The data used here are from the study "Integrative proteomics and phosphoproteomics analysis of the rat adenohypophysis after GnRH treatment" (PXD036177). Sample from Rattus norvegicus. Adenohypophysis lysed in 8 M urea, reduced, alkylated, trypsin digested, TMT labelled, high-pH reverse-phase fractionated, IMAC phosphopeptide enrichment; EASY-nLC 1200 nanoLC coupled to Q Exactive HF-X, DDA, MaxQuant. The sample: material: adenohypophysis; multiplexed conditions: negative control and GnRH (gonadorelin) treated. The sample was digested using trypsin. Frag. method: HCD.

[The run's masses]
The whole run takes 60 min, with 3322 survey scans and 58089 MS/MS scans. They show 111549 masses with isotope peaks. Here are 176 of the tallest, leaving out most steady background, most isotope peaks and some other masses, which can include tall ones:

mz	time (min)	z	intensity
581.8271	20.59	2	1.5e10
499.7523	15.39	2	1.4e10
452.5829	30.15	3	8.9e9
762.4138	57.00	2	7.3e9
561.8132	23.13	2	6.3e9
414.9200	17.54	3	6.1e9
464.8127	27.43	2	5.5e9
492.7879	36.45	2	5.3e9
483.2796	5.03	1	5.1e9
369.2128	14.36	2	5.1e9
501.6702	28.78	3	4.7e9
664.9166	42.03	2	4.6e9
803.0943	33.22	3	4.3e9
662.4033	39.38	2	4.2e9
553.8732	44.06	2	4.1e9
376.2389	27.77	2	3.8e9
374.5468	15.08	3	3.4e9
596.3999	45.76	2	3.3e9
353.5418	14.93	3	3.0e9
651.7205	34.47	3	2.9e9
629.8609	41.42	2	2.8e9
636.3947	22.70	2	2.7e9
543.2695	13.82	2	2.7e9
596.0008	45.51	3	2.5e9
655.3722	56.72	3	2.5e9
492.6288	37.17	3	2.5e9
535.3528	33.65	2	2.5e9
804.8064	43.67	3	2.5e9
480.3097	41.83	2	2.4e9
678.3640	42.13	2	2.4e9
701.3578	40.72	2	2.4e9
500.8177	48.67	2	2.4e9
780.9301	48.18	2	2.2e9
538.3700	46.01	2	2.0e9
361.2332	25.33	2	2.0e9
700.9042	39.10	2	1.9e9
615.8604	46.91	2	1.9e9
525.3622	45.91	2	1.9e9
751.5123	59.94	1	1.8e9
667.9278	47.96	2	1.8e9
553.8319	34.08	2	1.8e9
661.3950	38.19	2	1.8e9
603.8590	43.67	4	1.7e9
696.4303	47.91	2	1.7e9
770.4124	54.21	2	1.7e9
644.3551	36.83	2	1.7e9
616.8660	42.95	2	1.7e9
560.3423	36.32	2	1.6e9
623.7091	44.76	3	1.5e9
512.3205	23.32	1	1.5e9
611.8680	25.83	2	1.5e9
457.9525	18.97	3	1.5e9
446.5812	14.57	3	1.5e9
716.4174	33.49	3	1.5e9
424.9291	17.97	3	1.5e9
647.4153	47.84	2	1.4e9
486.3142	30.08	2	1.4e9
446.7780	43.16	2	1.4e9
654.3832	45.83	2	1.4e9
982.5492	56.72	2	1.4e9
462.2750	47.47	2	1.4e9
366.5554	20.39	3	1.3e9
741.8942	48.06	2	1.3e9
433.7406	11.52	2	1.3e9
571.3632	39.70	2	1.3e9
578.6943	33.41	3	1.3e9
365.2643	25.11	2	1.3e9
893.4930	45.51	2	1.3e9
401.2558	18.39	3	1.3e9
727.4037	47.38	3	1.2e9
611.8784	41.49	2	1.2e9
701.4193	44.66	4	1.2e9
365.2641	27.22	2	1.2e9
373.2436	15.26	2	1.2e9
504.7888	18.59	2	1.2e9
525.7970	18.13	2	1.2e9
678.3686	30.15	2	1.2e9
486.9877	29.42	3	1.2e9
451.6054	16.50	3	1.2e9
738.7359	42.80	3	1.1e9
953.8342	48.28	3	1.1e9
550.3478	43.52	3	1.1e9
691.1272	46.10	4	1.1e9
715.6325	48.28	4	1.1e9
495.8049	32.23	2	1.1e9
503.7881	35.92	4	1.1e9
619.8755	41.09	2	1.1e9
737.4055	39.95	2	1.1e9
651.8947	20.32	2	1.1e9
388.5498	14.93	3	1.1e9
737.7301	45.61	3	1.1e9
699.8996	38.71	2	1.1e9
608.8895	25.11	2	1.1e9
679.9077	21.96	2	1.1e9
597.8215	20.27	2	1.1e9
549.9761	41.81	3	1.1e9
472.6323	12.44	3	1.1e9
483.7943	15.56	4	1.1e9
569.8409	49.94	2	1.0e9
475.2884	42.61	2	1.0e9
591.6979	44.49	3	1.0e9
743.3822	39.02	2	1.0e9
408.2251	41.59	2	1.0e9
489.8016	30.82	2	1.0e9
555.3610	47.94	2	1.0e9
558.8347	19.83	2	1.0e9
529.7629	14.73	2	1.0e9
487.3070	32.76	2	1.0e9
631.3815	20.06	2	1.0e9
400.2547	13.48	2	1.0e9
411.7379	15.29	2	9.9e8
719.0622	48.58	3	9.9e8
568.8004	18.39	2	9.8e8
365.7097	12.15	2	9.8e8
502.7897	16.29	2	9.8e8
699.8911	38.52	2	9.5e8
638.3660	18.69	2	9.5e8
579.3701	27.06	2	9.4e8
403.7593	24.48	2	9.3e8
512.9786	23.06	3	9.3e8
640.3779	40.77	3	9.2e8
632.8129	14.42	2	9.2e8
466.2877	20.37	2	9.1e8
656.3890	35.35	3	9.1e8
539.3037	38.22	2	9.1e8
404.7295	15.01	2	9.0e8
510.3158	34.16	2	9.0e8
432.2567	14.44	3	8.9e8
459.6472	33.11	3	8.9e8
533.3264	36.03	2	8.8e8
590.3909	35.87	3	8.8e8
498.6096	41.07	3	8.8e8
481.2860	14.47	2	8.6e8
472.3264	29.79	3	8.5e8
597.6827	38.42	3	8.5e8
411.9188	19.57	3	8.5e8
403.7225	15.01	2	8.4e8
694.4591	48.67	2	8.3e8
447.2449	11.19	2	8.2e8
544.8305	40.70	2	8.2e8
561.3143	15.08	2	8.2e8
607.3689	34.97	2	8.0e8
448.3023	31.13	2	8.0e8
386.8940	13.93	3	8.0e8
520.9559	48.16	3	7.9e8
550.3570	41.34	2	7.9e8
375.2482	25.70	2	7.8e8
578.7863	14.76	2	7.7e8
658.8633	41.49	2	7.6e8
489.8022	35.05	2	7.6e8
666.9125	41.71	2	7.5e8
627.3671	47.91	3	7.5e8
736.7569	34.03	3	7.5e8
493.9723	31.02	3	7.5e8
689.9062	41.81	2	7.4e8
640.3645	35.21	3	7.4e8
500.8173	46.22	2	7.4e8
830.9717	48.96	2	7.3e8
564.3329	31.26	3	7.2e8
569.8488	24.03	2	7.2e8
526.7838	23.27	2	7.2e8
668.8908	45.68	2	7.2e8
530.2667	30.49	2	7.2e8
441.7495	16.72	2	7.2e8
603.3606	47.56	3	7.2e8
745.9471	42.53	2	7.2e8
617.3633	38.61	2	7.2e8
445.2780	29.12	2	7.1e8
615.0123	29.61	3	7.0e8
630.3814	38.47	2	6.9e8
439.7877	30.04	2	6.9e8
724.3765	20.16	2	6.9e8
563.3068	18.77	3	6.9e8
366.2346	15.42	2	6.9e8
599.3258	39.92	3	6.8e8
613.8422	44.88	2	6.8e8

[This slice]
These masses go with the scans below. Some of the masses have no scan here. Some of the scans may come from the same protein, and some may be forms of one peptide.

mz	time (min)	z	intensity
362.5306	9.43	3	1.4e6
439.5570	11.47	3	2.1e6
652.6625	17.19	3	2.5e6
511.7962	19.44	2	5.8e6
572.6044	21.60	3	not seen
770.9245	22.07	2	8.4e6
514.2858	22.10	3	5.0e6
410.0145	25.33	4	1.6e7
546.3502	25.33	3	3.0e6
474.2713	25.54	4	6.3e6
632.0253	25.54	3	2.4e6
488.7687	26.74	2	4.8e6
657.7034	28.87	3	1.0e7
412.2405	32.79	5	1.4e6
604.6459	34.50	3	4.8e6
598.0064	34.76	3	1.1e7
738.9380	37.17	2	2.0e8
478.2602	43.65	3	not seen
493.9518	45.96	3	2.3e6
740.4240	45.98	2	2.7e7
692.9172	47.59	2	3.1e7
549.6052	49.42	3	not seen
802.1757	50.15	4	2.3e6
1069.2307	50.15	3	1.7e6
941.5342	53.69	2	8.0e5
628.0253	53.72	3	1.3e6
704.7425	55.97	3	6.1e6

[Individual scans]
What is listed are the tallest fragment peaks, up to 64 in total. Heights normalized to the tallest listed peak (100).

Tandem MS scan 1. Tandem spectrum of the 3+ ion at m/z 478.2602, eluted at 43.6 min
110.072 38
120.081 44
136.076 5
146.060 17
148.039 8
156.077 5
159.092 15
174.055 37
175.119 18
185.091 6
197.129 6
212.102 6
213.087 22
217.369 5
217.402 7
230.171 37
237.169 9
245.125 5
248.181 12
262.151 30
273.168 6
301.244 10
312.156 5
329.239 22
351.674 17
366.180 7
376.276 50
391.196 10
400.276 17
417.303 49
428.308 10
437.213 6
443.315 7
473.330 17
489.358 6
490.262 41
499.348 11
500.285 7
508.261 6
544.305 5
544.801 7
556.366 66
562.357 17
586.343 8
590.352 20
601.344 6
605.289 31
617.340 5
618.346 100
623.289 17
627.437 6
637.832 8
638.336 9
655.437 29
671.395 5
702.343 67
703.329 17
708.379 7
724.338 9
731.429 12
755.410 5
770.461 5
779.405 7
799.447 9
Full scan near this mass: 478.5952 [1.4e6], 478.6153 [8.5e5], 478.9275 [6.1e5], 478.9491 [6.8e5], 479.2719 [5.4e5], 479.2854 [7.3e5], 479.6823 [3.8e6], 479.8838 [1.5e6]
Peptide call: [+229.1629]-VAW[+31.9898]IPDVESR [probable]
Fragment assignments: 175.119: y1 | 262.151: y2 | 391.196: y3 | 490.262: y4 | 605.289: y5 | 702.343: y6 | 351.674: y6++ | 329.239: b1 | 400.276: b2 | 618.346: b3 | 731.429: b4 | 245.125: y2-NH3 | 301.244: a1 | 590.352: a3 | 312.156: int(PDV) | 159.092: immonium W | 230.171: tag ion

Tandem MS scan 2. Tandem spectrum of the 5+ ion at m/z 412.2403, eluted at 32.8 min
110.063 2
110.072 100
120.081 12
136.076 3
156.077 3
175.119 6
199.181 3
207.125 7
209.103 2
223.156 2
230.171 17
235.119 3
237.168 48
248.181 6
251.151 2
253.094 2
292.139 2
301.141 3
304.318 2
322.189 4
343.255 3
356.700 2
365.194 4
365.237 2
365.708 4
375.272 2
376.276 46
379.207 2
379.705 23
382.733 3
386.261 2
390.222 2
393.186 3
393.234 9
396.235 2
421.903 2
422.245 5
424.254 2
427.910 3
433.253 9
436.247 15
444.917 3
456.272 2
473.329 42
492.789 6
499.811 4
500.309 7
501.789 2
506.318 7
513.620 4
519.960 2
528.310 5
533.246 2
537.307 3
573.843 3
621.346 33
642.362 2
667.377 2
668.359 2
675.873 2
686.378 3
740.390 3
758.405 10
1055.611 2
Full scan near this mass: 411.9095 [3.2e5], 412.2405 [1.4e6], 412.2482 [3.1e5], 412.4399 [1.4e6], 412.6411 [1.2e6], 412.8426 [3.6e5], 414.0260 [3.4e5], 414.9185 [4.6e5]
Peptide call: [+229.1629]-YLDHLLAHTGPHPK[+229.1629] [secure]
Fragment assignments: 376.276: y1 | 473.329: y2 | 237.168: y2++ | 382.733: y5++ | 501.789: y7++ | 537.307: y8++ | 396.235: y9+++ | 393.234: b1 | 506.318: b2 | 621.346: b3 | 758.405: b4 | 379.705: b4++ | 436.247: b5++ | 492.789: b6++ | 1055.611: b7 | 528.310: b7++ | 675.873: b10++ | 424.254: y6-H2O++ | 740.390: b4-H2O | 365.237: a1 | 207.125: int(PH-CO) | 209.103: int(AH) | 223.156: int(HL-CO) | 235.119: int(PH) | 251.151: int(HL) | 253.094: int(DH) | 292.139: int(GPH) | 322.189: int(LAH) | 393.186: int(HTGP) | 110.072: immonium H | 136.076: immonium Y | 230.171: tag ion

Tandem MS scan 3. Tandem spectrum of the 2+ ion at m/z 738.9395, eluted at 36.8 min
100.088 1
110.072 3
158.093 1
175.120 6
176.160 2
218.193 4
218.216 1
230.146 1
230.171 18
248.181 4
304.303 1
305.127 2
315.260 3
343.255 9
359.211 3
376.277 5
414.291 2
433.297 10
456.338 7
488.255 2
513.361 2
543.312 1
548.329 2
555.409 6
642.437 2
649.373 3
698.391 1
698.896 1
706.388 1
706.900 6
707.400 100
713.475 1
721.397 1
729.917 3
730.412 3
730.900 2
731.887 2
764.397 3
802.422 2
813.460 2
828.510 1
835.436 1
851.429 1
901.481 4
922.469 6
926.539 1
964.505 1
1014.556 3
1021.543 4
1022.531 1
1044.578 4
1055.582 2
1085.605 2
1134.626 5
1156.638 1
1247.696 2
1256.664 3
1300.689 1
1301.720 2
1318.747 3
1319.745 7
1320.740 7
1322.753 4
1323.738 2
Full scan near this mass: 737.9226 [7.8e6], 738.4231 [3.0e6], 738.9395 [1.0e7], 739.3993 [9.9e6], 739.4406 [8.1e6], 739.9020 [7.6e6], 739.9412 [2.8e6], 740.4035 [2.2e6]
Peptide call: [+229.1629]-LAVISDSGEK[+229.1629] [favoured]; [+229.1629]-LAVISDSEGK[+229.1629] [outside chance]
The order of two neighbouring residues is in doubt.
Fragment assignments under the best match: 376.277: y1 | 649.373: y4 | 764.397: y5 | 851.429: y6 | 964.505: y7 | 1134.626: y9 | 343.255: b1 | 414.291: b2 | 513.361: b3 | 713.475: b5 | 828.510: b6 | 315.260: a1 | 730.412: p-NH3++ | 230.171: tag ion
Probably co-isolated: [+229.1629]-EELSNVLAAM[+15.9949]R/2 at m/z 739.40, with 175.120: y1 | 488.255: b2 | 802.422: b5 | 901.481: b6 | 1085.605: b8 | 1156.638: b9

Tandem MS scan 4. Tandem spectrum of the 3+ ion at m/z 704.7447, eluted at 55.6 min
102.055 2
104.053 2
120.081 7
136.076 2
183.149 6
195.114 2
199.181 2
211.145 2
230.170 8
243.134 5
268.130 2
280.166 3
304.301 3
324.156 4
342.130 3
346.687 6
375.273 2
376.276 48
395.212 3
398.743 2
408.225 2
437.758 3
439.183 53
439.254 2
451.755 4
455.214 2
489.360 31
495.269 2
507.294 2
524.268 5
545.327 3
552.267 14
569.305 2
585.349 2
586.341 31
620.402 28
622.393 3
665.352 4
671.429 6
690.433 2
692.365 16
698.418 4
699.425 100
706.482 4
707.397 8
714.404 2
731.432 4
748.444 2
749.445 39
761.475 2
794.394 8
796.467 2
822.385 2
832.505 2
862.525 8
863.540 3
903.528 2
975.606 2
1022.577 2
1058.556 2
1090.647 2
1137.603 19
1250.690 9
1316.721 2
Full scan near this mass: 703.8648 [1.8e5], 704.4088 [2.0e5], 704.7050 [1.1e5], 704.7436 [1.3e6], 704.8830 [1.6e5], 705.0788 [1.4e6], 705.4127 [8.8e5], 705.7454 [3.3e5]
Peptide call: [+229.1629]-N[+0.9840]LQIPPEDLIEMLK[+229.1629] [favoured]; [+229.1629]-NLQ[+0.9840]IPPEDLIEMLK[+229.1629] [outside chance]
Too few site-determining ions to place the modification firmly.
Fragment assignments under the best match: 376.276: y1 | 489.360: y2 | 620.402: y3 | 749.445: y4 | 862.525: y5 | 975.606: y6 | 1090.647: y7 | 1316.721: y9 | 707.397: y10++ | 586.341: b3 | 699.425: b4 | 1022.577: b7 | 1137.603: b8 | 1250.690: b9 | 731.432: y4-H2O | 671.429: a4 | 183.149: int(IP-CO) | 195.114: int(PP) | 211.145: int(IP) | 243.134: int(IE) | 324.156: int(PPE) | 342.130: int(PED) | 439.183: int(PPED) | 455.214: int(PEDL) | 552.267: int(PPEDL) | 665.352: int(PPEDLI) | 102.055: immonium E | 104.053: immonium M | 230.170: tag ion

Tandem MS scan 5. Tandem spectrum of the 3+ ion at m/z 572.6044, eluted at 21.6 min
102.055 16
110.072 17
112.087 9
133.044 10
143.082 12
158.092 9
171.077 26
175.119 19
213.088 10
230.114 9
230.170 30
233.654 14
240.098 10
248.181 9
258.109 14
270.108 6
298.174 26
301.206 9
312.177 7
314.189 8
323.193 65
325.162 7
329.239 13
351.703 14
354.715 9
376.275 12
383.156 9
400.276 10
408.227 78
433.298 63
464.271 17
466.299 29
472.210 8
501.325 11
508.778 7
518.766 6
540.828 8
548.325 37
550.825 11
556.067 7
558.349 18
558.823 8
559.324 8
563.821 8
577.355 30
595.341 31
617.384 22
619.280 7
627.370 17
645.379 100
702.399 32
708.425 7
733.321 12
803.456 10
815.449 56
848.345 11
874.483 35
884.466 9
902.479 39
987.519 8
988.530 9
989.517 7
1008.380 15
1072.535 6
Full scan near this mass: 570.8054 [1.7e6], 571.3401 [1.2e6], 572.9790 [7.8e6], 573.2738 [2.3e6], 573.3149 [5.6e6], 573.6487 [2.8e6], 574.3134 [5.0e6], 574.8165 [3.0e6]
Peptide call: [+229.1629]-VHELC[+57.0215]DNFC[+57.0215]HR [secure]
Fragment assignments: 175.119: y1 | 312.177: y2 | 472.210: y3 | 619.280: y4 | 733.321: y5 | 848.345: y6 | 1008.380: y7 | 329.239: b1 | 466.299: b2 | 233.654: b2++ | 595.341: b3 | 298.174: b3++ | 708.425: b4 | 354.715: b4++ | 158.092: y1-NH3 | 102.055: immonium E | 110.072: immonium H | 112.087: immonium R-NH3 | 133.044: immonium C(cam) | 230.170: tag ion

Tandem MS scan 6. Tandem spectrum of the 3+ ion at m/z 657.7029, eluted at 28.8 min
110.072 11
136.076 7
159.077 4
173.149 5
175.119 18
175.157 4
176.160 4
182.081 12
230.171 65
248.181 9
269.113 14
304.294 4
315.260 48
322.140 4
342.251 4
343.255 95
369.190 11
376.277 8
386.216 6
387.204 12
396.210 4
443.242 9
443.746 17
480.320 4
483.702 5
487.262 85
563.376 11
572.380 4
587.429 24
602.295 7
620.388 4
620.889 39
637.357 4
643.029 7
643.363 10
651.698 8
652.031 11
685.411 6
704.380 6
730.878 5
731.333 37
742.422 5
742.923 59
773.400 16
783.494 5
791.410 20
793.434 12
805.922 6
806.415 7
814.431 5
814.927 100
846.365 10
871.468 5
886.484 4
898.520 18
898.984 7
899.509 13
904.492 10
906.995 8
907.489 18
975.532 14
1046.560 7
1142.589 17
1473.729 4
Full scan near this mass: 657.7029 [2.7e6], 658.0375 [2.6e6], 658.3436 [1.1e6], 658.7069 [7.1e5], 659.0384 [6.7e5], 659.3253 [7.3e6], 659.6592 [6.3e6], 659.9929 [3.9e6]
Peptide call: [+229.1629]-IPAGSLK[+229.1629]N[+0.9840]EDTPNR [secure]
Fragment assignments: 175.119: y1 | 386.216: y3 | 487.262: y4 | 602.295: y5 | 731.333: y6 | 846.365: y7 | 730.878: y11++ | 814.927: y13++ | 343.255: b1 | 563.376: b7++ | 620.889: b8++ | 685.411: b9++ | 742.923: b10++ | 369.190: y3-NH3 | 805.922: y13-H2O++ | 806.415: y13-NH3++ | 315.260: a1 | 651.698: p-H2O+++ | 652.031: p-NH3+++ | 783.494: int(PAGSLK[+229.1629]) | 230.171: tag ion

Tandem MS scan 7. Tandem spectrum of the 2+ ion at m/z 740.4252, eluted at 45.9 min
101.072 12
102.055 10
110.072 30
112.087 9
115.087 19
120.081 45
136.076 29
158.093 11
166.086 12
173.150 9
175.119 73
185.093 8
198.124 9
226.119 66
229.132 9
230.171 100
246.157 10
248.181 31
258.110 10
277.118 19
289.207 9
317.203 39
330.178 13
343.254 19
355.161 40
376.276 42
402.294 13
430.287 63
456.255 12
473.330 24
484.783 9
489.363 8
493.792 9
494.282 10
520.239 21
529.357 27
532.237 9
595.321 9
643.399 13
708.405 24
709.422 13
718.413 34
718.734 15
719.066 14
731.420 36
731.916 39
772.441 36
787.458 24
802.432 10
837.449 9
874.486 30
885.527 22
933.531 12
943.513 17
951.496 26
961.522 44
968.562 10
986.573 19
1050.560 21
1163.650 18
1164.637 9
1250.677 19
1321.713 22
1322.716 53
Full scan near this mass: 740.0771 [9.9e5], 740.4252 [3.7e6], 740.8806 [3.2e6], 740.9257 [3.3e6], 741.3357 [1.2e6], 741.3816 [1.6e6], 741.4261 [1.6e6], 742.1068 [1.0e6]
Peptide call: [+229.1629]-SLVNELTFTAR [secure]
Fragment assignments: 175.119: y1 | 246.157: y2 | 595.321: y5 | 708.405: y6 | 837.449: y7 | 951.496: y8 | 1050.560: y9 | 1163.650: y10 | 317.203: b1 | 430.287: b2 | 529.357: b3 | 643.399: b4 | 772.441: b5 | 885.527: b6 | 986.573: b7 | 158.093: y1-NH3 | 229.132: y2-NH3 | 330.178: y3-NH3 | 968.562: b7-H2O | 289.207: a1 | 402.294: a2 | 731.420: p-H2O++ | 731.916: p-NH3++ | 102.055: immonium E | 112.087: immonium R-NH3 | 120.081: immonium F | 230.171: tag ion

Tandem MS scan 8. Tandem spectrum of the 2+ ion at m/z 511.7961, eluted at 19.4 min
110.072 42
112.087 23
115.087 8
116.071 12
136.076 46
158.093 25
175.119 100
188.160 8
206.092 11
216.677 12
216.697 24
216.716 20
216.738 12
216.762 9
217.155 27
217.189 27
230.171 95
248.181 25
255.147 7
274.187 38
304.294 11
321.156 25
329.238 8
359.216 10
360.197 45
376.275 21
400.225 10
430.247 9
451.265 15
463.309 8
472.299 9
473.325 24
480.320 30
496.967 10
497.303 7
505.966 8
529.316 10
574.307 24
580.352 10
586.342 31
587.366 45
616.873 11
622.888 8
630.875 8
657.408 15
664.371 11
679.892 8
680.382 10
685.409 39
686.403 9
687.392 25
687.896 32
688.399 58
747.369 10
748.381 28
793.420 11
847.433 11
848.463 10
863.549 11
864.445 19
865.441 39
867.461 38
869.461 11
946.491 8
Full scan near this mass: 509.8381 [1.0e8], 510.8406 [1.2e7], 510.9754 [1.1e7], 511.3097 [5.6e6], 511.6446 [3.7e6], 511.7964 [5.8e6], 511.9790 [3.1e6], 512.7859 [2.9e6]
Peptide call: [+229.1629]-EAVGVYR [secure]
Fragment assignments: 175.119: y1 | 664.371: y6 | 359.216: b1 | 430.247: b2 | 529.316: b3 | 586.342: b4 | 685.409: b5 | 848.463: b6 | 158.093: y1-NH3 | 321.156: y2-NH3 | 657.408: a5 | 112.087: immonium R-NH3 | 136.076: immonium Y | 230.171: tag ion

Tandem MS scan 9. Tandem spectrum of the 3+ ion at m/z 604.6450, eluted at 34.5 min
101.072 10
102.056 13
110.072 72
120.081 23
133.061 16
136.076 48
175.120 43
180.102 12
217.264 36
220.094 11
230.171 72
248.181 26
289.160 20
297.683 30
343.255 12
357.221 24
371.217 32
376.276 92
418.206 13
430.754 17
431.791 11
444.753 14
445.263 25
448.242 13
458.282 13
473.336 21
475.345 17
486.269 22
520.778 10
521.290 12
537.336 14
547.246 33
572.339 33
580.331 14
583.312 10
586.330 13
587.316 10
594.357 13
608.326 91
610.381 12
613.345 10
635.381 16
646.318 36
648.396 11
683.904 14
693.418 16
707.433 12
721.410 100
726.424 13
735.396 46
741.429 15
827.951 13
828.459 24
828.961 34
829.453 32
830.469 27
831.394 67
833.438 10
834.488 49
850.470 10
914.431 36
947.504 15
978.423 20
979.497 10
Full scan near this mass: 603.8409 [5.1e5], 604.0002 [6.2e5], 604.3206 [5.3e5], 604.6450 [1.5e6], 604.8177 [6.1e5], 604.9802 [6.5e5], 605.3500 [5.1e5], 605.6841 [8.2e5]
Peptide call: [+229.1629]-GASYLLM[+15.9949]GQVEENR [secure]
Fragment assignments: 175.120: y1 | 289.160: y2 | 418.206: y3 | 547.246: y4 | 646.318: y5 | 831.394: y7 | 978.423: y8 | 445.263: b3 | 608.326: b4 | 721.410: b5 | 834.488: b6 | 914.431: y8-CH4SO | 580.331: a4 | 693.418: a5 | 583.312: p-CH4SO+++ | 101.072: immonium Q | 102.056: immonium E | 136.076: immonium Y | 230.171: tag ion

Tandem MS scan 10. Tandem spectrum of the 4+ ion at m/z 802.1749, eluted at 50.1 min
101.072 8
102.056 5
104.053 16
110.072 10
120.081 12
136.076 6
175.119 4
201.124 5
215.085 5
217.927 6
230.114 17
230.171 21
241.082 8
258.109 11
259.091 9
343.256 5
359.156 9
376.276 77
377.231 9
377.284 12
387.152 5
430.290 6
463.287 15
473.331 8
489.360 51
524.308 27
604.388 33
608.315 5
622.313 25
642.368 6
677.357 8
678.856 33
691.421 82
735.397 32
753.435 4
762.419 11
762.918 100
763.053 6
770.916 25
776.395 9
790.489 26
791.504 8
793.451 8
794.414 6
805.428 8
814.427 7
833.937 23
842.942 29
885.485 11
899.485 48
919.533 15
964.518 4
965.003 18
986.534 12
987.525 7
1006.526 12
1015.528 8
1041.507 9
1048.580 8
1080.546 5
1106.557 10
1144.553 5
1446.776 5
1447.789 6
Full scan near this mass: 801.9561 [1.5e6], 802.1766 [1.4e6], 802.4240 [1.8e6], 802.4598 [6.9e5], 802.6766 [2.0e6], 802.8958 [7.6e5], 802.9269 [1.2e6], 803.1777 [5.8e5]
Peptide call: [+229.1629]-SIPDTYAEHLIASGLMTQEEVSDIK[+229.1629] [secure]
Fragment assignments: 376.276: y1 | 489.360: y2 | 604.388: y3 | 691.421: y4 | 790.489: y5 | 919.533: y6 | 1048.580: y7 | 430.290: b2 | 642.368: b4 | 1106.557: b8 | 622.313: b9++ | 678.856: b10++ | 735.397: b11++ | 770.916: b12++ | 814.427: b13++ | 842.942: b14++ | 899.485: b15++ | 965.003: b16++ | 1015.528: b17++ | 805.428: b13-H2O++ | 833.937: b14-H2O++ | 1006.526: b17-H2O++ | 230.114: int(TQ) | 258.109: int(QE) | 359.156: int(TQE) | 387.152: int(QEE) | 101.072: immonium Q | 102.056: immonium E | 104.053: immonium M | 110.072: immonium H | 136.076: immonium Y | 230.171: tag ion

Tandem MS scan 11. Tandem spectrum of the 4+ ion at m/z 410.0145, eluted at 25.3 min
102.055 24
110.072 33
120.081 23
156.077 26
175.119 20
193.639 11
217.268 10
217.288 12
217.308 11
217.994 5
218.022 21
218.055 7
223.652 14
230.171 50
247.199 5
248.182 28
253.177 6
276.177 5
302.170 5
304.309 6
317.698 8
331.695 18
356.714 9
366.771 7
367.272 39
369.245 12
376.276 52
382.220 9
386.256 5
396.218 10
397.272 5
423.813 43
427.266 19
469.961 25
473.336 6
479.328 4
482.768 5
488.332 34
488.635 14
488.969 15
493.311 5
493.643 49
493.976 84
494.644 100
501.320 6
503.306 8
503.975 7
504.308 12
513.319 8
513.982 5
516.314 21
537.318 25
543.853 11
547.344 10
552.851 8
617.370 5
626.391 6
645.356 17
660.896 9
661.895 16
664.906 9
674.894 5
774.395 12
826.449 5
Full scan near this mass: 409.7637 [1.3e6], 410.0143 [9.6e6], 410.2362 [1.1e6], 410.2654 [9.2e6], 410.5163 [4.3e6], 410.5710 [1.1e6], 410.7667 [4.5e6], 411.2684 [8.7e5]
Peptide call: [+229.1629]-RFEELK[+229.1629]K[+229.1629] [secure]
Fragment assignments: 376.276: y1 | 367.272: y2++ | 423.813: y3++ | 488.332: y4++ | 552.851: y5++ | 626.391: y6++ | 193.639: b1++ | 331.695: b3++ | 396.218: b4++ | 479.328: y4-H2O++ | 543.853: y5-H2O++ | 516.314: b2-NH3 | 645.356: b3-NH3 | 774.395: b4-NH3 | 102.055: immonium E | 120.081: immonium F | 230.171: tag ion

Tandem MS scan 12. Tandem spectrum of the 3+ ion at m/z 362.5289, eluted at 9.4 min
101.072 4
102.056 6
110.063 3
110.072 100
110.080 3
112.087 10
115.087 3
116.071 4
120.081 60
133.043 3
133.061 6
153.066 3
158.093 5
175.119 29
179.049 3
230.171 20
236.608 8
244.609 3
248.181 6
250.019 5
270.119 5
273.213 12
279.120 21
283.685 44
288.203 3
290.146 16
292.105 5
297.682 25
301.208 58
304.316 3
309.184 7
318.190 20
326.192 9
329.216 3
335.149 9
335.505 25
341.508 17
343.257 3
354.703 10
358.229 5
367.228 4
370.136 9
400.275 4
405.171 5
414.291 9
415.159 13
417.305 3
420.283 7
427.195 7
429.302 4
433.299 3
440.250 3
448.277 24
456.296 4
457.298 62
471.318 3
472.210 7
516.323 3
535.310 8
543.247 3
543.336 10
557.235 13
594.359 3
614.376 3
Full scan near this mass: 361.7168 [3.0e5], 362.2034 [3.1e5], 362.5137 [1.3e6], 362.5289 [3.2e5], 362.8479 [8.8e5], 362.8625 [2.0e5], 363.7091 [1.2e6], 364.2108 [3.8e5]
Peptide call: [+229.1629]-ALEAHC[+57.0215]R [secure]
Fragment assignments: 175.119: y1 | 335.149: y2 | 472.210: y3 | 236.608: y3++ | 543.247: y4 | 301.208: b1 | 414.291: b2 | 543.336: b3 | 614.376: b4 | 158.093: y1-NH3 | 273.213: a1 | 102.056: immonium E | 110.072: immonium H | 112.087: immonium R-NH3 | 133.043: immonium C(cam) | 230.171: tag ion

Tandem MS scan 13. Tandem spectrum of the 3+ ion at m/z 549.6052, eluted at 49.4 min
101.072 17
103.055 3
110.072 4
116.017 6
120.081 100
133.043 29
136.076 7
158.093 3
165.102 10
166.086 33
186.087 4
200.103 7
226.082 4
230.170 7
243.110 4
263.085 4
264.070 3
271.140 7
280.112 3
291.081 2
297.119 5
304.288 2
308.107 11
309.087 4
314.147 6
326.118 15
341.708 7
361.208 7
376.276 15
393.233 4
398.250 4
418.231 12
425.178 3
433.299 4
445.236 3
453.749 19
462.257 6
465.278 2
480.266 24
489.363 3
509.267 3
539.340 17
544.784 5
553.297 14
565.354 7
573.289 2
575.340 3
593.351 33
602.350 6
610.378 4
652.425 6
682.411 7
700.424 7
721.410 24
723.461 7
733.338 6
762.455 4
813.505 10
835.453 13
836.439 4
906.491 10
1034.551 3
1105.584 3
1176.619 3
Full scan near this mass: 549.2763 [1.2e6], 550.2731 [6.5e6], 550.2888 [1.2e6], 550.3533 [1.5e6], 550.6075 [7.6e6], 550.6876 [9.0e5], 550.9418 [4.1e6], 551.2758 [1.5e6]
Peptide call: unassigned

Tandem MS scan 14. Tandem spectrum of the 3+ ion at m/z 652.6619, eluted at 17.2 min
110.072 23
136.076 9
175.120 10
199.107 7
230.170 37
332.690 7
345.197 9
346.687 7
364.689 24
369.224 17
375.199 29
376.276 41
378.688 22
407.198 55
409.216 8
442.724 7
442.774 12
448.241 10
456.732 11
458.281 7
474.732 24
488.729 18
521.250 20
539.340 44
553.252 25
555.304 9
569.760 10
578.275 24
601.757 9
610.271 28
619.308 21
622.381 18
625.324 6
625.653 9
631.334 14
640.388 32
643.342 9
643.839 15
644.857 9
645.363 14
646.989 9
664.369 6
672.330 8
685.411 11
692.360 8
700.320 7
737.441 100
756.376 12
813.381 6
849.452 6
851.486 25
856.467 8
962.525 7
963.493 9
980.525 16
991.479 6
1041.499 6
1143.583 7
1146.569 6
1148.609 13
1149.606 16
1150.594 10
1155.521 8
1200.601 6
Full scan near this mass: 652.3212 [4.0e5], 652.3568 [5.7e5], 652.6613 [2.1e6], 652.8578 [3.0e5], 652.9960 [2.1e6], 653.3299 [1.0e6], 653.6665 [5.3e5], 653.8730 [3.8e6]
Peptide call: [+229.1629]-M[+15.9949]QNHGYENPTYK[+229.1629] [secure]
Fragment assignments: 376.276: y1 | 539.340: y2 | 640.388: y3 | 737.441: y4 | 369.224: y4++ | 851.486: y5 | 980.525: y6 | 1143.583: y7 | 1200.601: y8 | 619.308: b3 | 378.688: b4++ | 813.381: b5 | 407.198: b5++ | 488.729: b6++ | 553.252: b7++ | 610.271: b8++ | 622.381: y3-H2O | 962.525: y6-H2O | 963.493: y6-NH3 | 1041.499: b7-CH4SO | 601.757: b8-NH3++ | 700.320: b10-H2O++ | 646.989: p-NH3+++ | 199.107: int(PT) | 110.072: immonium H | 136.076: immonium Y | 230.170: tag ion

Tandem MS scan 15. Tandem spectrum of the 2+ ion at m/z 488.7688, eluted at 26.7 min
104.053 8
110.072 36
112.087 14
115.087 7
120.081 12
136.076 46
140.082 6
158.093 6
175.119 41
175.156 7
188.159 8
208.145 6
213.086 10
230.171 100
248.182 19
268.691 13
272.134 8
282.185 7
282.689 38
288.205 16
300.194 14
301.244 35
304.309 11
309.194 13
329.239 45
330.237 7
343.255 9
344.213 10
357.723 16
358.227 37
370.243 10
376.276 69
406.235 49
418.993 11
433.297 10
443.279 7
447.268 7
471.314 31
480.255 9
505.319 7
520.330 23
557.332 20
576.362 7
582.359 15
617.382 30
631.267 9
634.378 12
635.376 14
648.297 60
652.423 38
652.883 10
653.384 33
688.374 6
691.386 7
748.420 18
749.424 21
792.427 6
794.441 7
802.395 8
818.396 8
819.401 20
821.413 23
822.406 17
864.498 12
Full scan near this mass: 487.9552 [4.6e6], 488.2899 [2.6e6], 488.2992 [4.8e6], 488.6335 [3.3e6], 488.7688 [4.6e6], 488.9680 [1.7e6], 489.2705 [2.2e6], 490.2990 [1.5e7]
Peptide call: no reliable match

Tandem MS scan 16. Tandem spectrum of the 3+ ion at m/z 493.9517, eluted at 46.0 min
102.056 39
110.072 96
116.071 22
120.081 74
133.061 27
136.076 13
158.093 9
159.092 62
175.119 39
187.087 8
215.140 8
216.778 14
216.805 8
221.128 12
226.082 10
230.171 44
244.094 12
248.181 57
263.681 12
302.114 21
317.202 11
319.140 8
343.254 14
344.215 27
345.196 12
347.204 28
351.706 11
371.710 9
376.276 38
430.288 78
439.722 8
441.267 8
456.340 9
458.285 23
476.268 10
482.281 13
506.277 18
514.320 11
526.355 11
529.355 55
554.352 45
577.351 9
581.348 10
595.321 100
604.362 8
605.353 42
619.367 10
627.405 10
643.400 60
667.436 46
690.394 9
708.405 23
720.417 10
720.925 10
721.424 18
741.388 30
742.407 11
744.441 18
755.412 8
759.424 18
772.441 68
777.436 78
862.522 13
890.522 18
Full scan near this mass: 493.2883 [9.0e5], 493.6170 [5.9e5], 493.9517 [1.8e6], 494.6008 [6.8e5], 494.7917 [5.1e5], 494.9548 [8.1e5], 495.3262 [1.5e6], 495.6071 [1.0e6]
The same neutral mass as scan 7, in a different charge state and at about the same time. Shared peaks include scan 7's b1, b2, b3, b4, b5, y1, y5 and y6.
Peptide call: [+229.1629]-SLVNELTFTAR [secure]
Fragment assignments: 175.119: y1 | 347.204: y3 | 595.321: y5 | 708.405: y6 | 317.202: b1 | 430.288: b2 | 529.355: b3 | 643.400: b4 | 772.441: b5 | 158.093: y1-NH3 | 476.268: y4-H2O | 690.394: y6-H2O | 755.412: b5-NH3 | 102.056: immonium E | 120.081: immonium F | 230.171: tag ion

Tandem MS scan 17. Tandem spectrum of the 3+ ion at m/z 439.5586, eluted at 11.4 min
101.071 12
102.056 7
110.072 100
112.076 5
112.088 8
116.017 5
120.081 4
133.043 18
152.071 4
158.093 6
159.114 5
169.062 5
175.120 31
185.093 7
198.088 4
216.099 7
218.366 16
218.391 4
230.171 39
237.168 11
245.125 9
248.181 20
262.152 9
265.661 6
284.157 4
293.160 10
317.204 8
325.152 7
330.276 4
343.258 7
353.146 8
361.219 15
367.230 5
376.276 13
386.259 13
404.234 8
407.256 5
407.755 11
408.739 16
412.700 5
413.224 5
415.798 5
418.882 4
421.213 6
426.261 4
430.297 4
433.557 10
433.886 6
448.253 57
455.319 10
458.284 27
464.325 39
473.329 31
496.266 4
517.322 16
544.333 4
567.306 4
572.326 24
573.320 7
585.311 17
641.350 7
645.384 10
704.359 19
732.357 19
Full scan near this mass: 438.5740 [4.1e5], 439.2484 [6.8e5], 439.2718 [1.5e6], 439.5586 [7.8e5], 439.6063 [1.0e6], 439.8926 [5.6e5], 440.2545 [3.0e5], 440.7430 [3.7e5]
Peptide call: [+229.1629]-LDNC[+57.0215]HSVSR [secure]
Fragment assignments: 175.120: y1 | 262.152: y2 | 361.219: y3 | 448.253: y4 | 585.311: y5 | 293.160: y5++ | 343.258: b1 | 458.284: b2 | 572.326: b3 | 732.357: b4 | 158.093: y1-NH3 | 245.125: y2-NH3 | 567.306: y5-H2O | 284.157: y5-H2O++ | 544.333: a3 | 704.359: a4 | 433.557: p-H2O+++ | 433.886: p-NH3+++ | 110.072: immonium H | 112.088: immonium R-NH3 | 133.043: immonium C(cam) | 230.171: tag ion

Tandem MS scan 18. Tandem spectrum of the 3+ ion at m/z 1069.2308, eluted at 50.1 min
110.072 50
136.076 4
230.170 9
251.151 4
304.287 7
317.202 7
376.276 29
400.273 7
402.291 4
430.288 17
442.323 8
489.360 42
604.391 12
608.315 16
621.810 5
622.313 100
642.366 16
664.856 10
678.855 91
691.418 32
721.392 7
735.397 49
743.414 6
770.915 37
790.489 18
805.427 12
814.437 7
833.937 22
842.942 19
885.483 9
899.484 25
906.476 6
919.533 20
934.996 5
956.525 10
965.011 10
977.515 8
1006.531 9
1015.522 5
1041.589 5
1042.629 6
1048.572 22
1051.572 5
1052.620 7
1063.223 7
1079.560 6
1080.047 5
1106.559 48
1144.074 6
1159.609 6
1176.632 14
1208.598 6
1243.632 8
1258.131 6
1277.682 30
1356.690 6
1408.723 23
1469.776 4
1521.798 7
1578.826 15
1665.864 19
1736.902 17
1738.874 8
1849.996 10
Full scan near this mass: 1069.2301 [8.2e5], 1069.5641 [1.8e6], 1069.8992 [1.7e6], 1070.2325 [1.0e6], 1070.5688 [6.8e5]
The same neutral mass as scan 10, at another charge and at about the same time. Shared peaks include scan 10's b17++, y1, y2, y3, y4, y5, y6 and y7.
Peptide call: [+229.1629]-SIPDTYAEHLIASGLMTQEEVSDIK[+229.1629] [secure]
Fragment assignments: 376.276: y1 | 489.360: y2 | 604.391: y3 | 691.418: y4 | 790.489: y5 | 919.533: y6 | 1048.572: y7 | 1176.632: y8 | 1277.682: y9 | 1408.723: y10 | 1521.798: y11 | 1578.826: y12 | 1665.864: y13 | 1736.902: y14 | 1849.996: y15 | 317.202: b1 | 430.288: b2 | 642.366: b4 | 743.414: b5 | 906.476: b6 | 977.515: b7 | 1106.559: b8 | 1243.632: b9 | 622.313: b9++ | 1356.690: b10 | 678.855: b10++ | 1469.776: b11 | 735.397: b11++ | 770.915: b12++ | 814.437: b13++ | 842.942: b14++ | 899.484: b15++ | 965.011: b16++ | 1015.522: b17++ | 1079.560: b18++ | 1144.074: b19++ | 1208.598: b20++ | 1258.131: b21++ | 1159.609: y8-NH3 | 805.427: b13-H2O++ | 833.937: b14-H2O++ | 1006.531: b17-H2O++ | 402.291: a2 | 1063.223: p-H2O+++ | 251.151: int(HL) | 110.072: immonium H | 136.076: immonium Y | 230.170: tag ion

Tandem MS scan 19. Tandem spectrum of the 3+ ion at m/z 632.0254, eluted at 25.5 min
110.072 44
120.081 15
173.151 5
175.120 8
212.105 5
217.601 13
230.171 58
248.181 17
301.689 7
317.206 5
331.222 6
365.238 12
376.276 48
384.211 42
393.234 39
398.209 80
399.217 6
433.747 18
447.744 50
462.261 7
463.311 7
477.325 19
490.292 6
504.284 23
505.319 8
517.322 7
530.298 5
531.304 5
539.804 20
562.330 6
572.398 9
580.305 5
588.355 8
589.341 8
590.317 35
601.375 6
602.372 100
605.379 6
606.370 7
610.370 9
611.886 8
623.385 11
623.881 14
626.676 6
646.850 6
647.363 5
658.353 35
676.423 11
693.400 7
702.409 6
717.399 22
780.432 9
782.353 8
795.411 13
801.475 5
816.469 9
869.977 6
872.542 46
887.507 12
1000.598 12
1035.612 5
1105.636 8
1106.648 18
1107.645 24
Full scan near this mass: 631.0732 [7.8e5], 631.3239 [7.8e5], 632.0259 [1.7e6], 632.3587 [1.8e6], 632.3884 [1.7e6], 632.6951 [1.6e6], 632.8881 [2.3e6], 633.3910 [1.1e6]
Peptide call: [+229.1629]-HYQHVLAVDPEK[+229.1629] [probable]
Fragment assignments: 376.276: y1 | 505.319: y2 | 602.372: y3 | 301.689: y3++ | 717.399: y4 | 816.469: y5 | 887.507: y6 | 1000.598: y7 | 530.298: b2 | 658.353: b3 | 795.411: b4 | 398.209: b4++ | 447.744: b5++ | 504.284: b6++ | 539.804: b7++ | 589.341: b8++ | 646.850: b9++ | 110.072: immonium H | 230.171: tag ion

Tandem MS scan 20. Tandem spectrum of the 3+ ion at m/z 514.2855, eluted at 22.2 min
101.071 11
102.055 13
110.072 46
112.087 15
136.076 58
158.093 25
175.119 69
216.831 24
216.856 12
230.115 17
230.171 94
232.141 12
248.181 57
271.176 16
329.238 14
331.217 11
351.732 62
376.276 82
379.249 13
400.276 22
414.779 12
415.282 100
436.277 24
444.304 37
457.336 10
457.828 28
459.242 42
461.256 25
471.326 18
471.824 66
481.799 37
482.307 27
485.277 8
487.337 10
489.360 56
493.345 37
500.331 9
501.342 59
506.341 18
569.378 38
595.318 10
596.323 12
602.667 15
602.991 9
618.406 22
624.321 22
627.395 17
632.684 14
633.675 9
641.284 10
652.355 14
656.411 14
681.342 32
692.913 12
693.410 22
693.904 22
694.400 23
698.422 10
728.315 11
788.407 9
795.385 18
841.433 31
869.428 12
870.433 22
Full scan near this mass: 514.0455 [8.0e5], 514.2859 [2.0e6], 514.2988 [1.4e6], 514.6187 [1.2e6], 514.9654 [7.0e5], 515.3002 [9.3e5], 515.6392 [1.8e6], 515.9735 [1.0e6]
Peptide call: [+229.1629]-GSSYGNQELK[+229.1629] [secure]
Fragment assignments: 376.276: y1 | 489.360: y2 | 618.406: y3 | 461.256: b3 | 624.321: b4 | 681.342: b5 | 795.385: b6 | 596.323: a4 | 101.071: immonium Q | 102.055: immonium E | 136.076: immonium Y | 230.171: tag ion

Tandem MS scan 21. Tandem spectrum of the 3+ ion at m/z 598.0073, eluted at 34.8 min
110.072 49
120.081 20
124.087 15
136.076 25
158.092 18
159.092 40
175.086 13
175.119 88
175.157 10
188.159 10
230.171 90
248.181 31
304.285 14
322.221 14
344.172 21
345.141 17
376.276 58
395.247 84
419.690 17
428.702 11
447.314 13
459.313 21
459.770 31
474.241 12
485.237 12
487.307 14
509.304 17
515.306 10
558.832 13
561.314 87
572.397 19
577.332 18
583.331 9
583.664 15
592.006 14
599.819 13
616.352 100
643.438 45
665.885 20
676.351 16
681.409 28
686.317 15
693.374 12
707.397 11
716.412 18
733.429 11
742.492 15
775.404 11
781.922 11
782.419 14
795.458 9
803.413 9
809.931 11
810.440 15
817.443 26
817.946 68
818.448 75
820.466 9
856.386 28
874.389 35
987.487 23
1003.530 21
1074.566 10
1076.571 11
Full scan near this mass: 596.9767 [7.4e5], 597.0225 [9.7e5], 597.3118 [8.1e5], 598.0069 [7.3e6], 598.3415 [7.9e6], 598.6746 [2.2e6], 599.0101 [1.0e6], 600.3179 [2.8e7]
Peptide call: [+229.1629]-SK[+229.1629]DEVVDVTWR [secure]
Fragment assignments: 175.119: y1 | 561.314: y4 | 676.351: y5 | 775.404: y6 | 1003.530: y8 | 395.247: b3++ | 459.770: b4++ | 509.304: b5++ | 558.832: b6++ | 616.352: b7++ | 665.885: b8++ | 716.412: b9++ | 158.092: y1-NH3 | 344.172: y2-NH3 | 707.397: b9-H2O++ | 592.006: p-H2O+++ | 159.092: immonium W | 230.171: tag ion

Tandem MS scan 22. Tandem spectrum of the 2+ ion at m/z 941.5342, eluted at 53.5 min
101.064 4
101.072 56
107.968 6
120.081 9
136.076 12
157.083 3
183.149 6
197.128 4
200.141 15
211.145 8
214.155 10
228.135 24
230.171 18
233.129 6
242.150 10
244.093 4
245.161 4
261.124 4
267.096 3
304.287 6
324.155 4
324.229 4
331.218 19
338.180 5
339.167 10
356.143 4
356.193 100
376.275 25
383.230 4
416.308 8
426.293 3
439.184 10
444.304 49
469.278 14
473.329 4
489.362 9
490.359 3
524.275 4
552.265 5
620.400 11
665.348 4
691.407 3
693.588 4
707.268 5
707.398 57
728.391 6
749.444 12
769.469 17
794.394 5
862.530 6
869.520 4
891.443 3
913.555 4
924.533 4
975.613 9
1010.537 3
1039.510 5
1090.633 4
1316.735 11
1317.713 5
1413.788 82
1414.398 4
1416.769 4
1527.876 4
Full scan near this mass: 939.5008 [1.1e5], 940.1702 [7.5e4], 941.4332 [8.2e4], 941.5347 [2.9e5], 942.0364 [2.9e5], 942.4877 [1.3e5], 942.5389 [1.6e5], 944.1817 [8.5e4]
Peptide call: NLQIPPEDLIEMLK[+229.1629] [secure]
Fragment assignments: 376.275: y1 | 489.362: y2 | 620.400: y3 | 749.444: y4 | 862.530: y5 | 975.613: y6 | 1090.633: y7 | 1316.735: y9 | 1413.788: y10 | 707.398: y10++ | 228.135: b2 | 356.193: b3 | 469.278: b4 | 338.180: b3-H2O | 339.167: b3-NH3 | 200.141: a2 | 183.149: int(IP-CO) | 211.145: int(IP) | 214.155: int(LQ-CO) | 242.150: int(LQ) | 324.155: int(PPE) | 439.184: int(PPED) | 552.265: int(PPEDL) | 665.348: int(PPEDLI) | 101.072: immonium Q | 230.171: tag ion

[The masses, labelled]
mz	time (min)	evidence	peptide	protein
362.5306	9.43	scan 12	[+229.1629]-ALEAHC[+57.0215]R	Ppp2r5c
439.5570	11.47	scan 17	[+229.1629]-LDNC[+57.0215]HSVSR	Kmt2a
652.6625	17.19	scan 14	[+229.1629]-M[+15.9949]QNHGYENPTYK[+229.1629]	Aplp2
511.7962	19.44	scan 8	[+229.1629]-EAVGVYR	Kmt2a
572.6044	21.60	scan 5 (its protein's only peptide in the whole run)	[+229.1629]-VHELC[+57.0215]DNFC[+57.0215]HR	Meis1 (rests on one peptide)
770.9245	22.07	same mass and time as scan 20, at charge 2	[+229.1629]-GSSYGNQELK[+229.1629]	Agpat3
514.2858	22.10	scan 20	[+229.1629]-GSSYGNQELK[+229.1629]	Agpat3
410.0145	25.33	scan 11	[+229.1629]-RFEELK[+229.1629]K[+229.1629]	Dhtkd1 (or a close relative)
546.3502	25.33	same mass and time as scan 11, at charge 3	[+229.1629]-RFEELK[+229.1629]K[+229.1629]	Dhtkd1 (or a close relative)
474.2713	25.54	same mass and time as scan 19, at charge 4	[+229.1629]-HYQHVLAVDPEK[+229.1629]	Aplp2
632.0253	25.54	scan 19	[+229.1629]-HYQHVLAVDPEK[+229.1629]	Aplp2
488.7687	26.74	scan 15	not assigned	-
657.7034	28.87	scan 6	[+229.1629]-IPAGSLK[+229.1629]N[+0.9840]EDTPNR	Scg2
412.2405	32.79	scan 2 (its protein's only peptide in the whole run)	[+229.1629]-YLDHLLAHTGPHPK[+229.1629]	Phka1 (rests on one peptide)
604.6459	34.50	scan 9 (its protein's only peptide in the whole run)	[+229.1629]-GASYLLM[+15.9949]GQVEENR	Pcolce (rests on one peptide)
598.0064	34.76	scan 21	[+229.1629]-SK[+229.1629]DEVVDVTWR	Ngly1
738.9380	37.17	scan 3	[+229.1629]-LAVISDSGEK[+229.1629] (uncertain)	Kmt2a, if the peptide is right
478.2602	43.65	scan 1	[+229.1629]-VAW[+31.9898]IPDVESR	Scg2
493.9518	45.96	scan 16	[+229.1629]-SLVNELTFTAR	Ech1
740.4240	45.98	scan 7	[+229.1629]-SLVNELTFTAR	Ech1
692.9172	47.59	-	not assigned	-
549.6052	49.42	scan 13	not assigned	-
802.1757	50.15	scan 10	[+229.1629]-SIPDTYAEHLIASGLMTQEEVSDIK[+229.1629]	Dhtkd1
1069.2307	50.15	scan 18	[+229.1629]-SIPDTYAEHLIASGLMTQEEVSDIK[+229.1629]	Dhtkd1
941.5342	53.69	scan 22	NLQIPPEDLIEMLK[+229.1629]	Scg2
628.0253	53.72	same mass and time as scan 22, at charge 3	NLQIPPEDLIEMLK[+229.1629]	Scg2
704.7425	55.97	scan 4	[+229.1629]-N[+0.9840]LQIPPEDLIEMLK[+229.1629] (site uncertain)	Scg2

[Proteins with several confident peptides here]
- Scans 1, 4, 6 and 22: 3 peptides of Secretogranin-2 (Scg2, P10362). These scans cover residues 359-372, 483-492 and 571-584 of its 619 residues.
- Scans 8 and 17: 2 peptides of Histone-lysine N-methyltransferase (Kmt2a, F1M0L3). These scans cover residues 2796-2804 and 3846-3852 of its 3986 residues. Scan 3 may belong here too.
- Scans 10, 11 and 18: 2 peptides of 2-oxoadipate dehydrogenase complex component E1 (Dhtkd1, Q4KLP0). These scans cover residues 149-155 and 457-481 of its 920 residues. 1 of the peptides could also come from a close relative.
- Scans 14 and 19: 2 peptides of Amyloid beta precursor like protein 2 (Aplp2, P15943). These scans cover residues 512-523 and 747-758 of its 765 residues.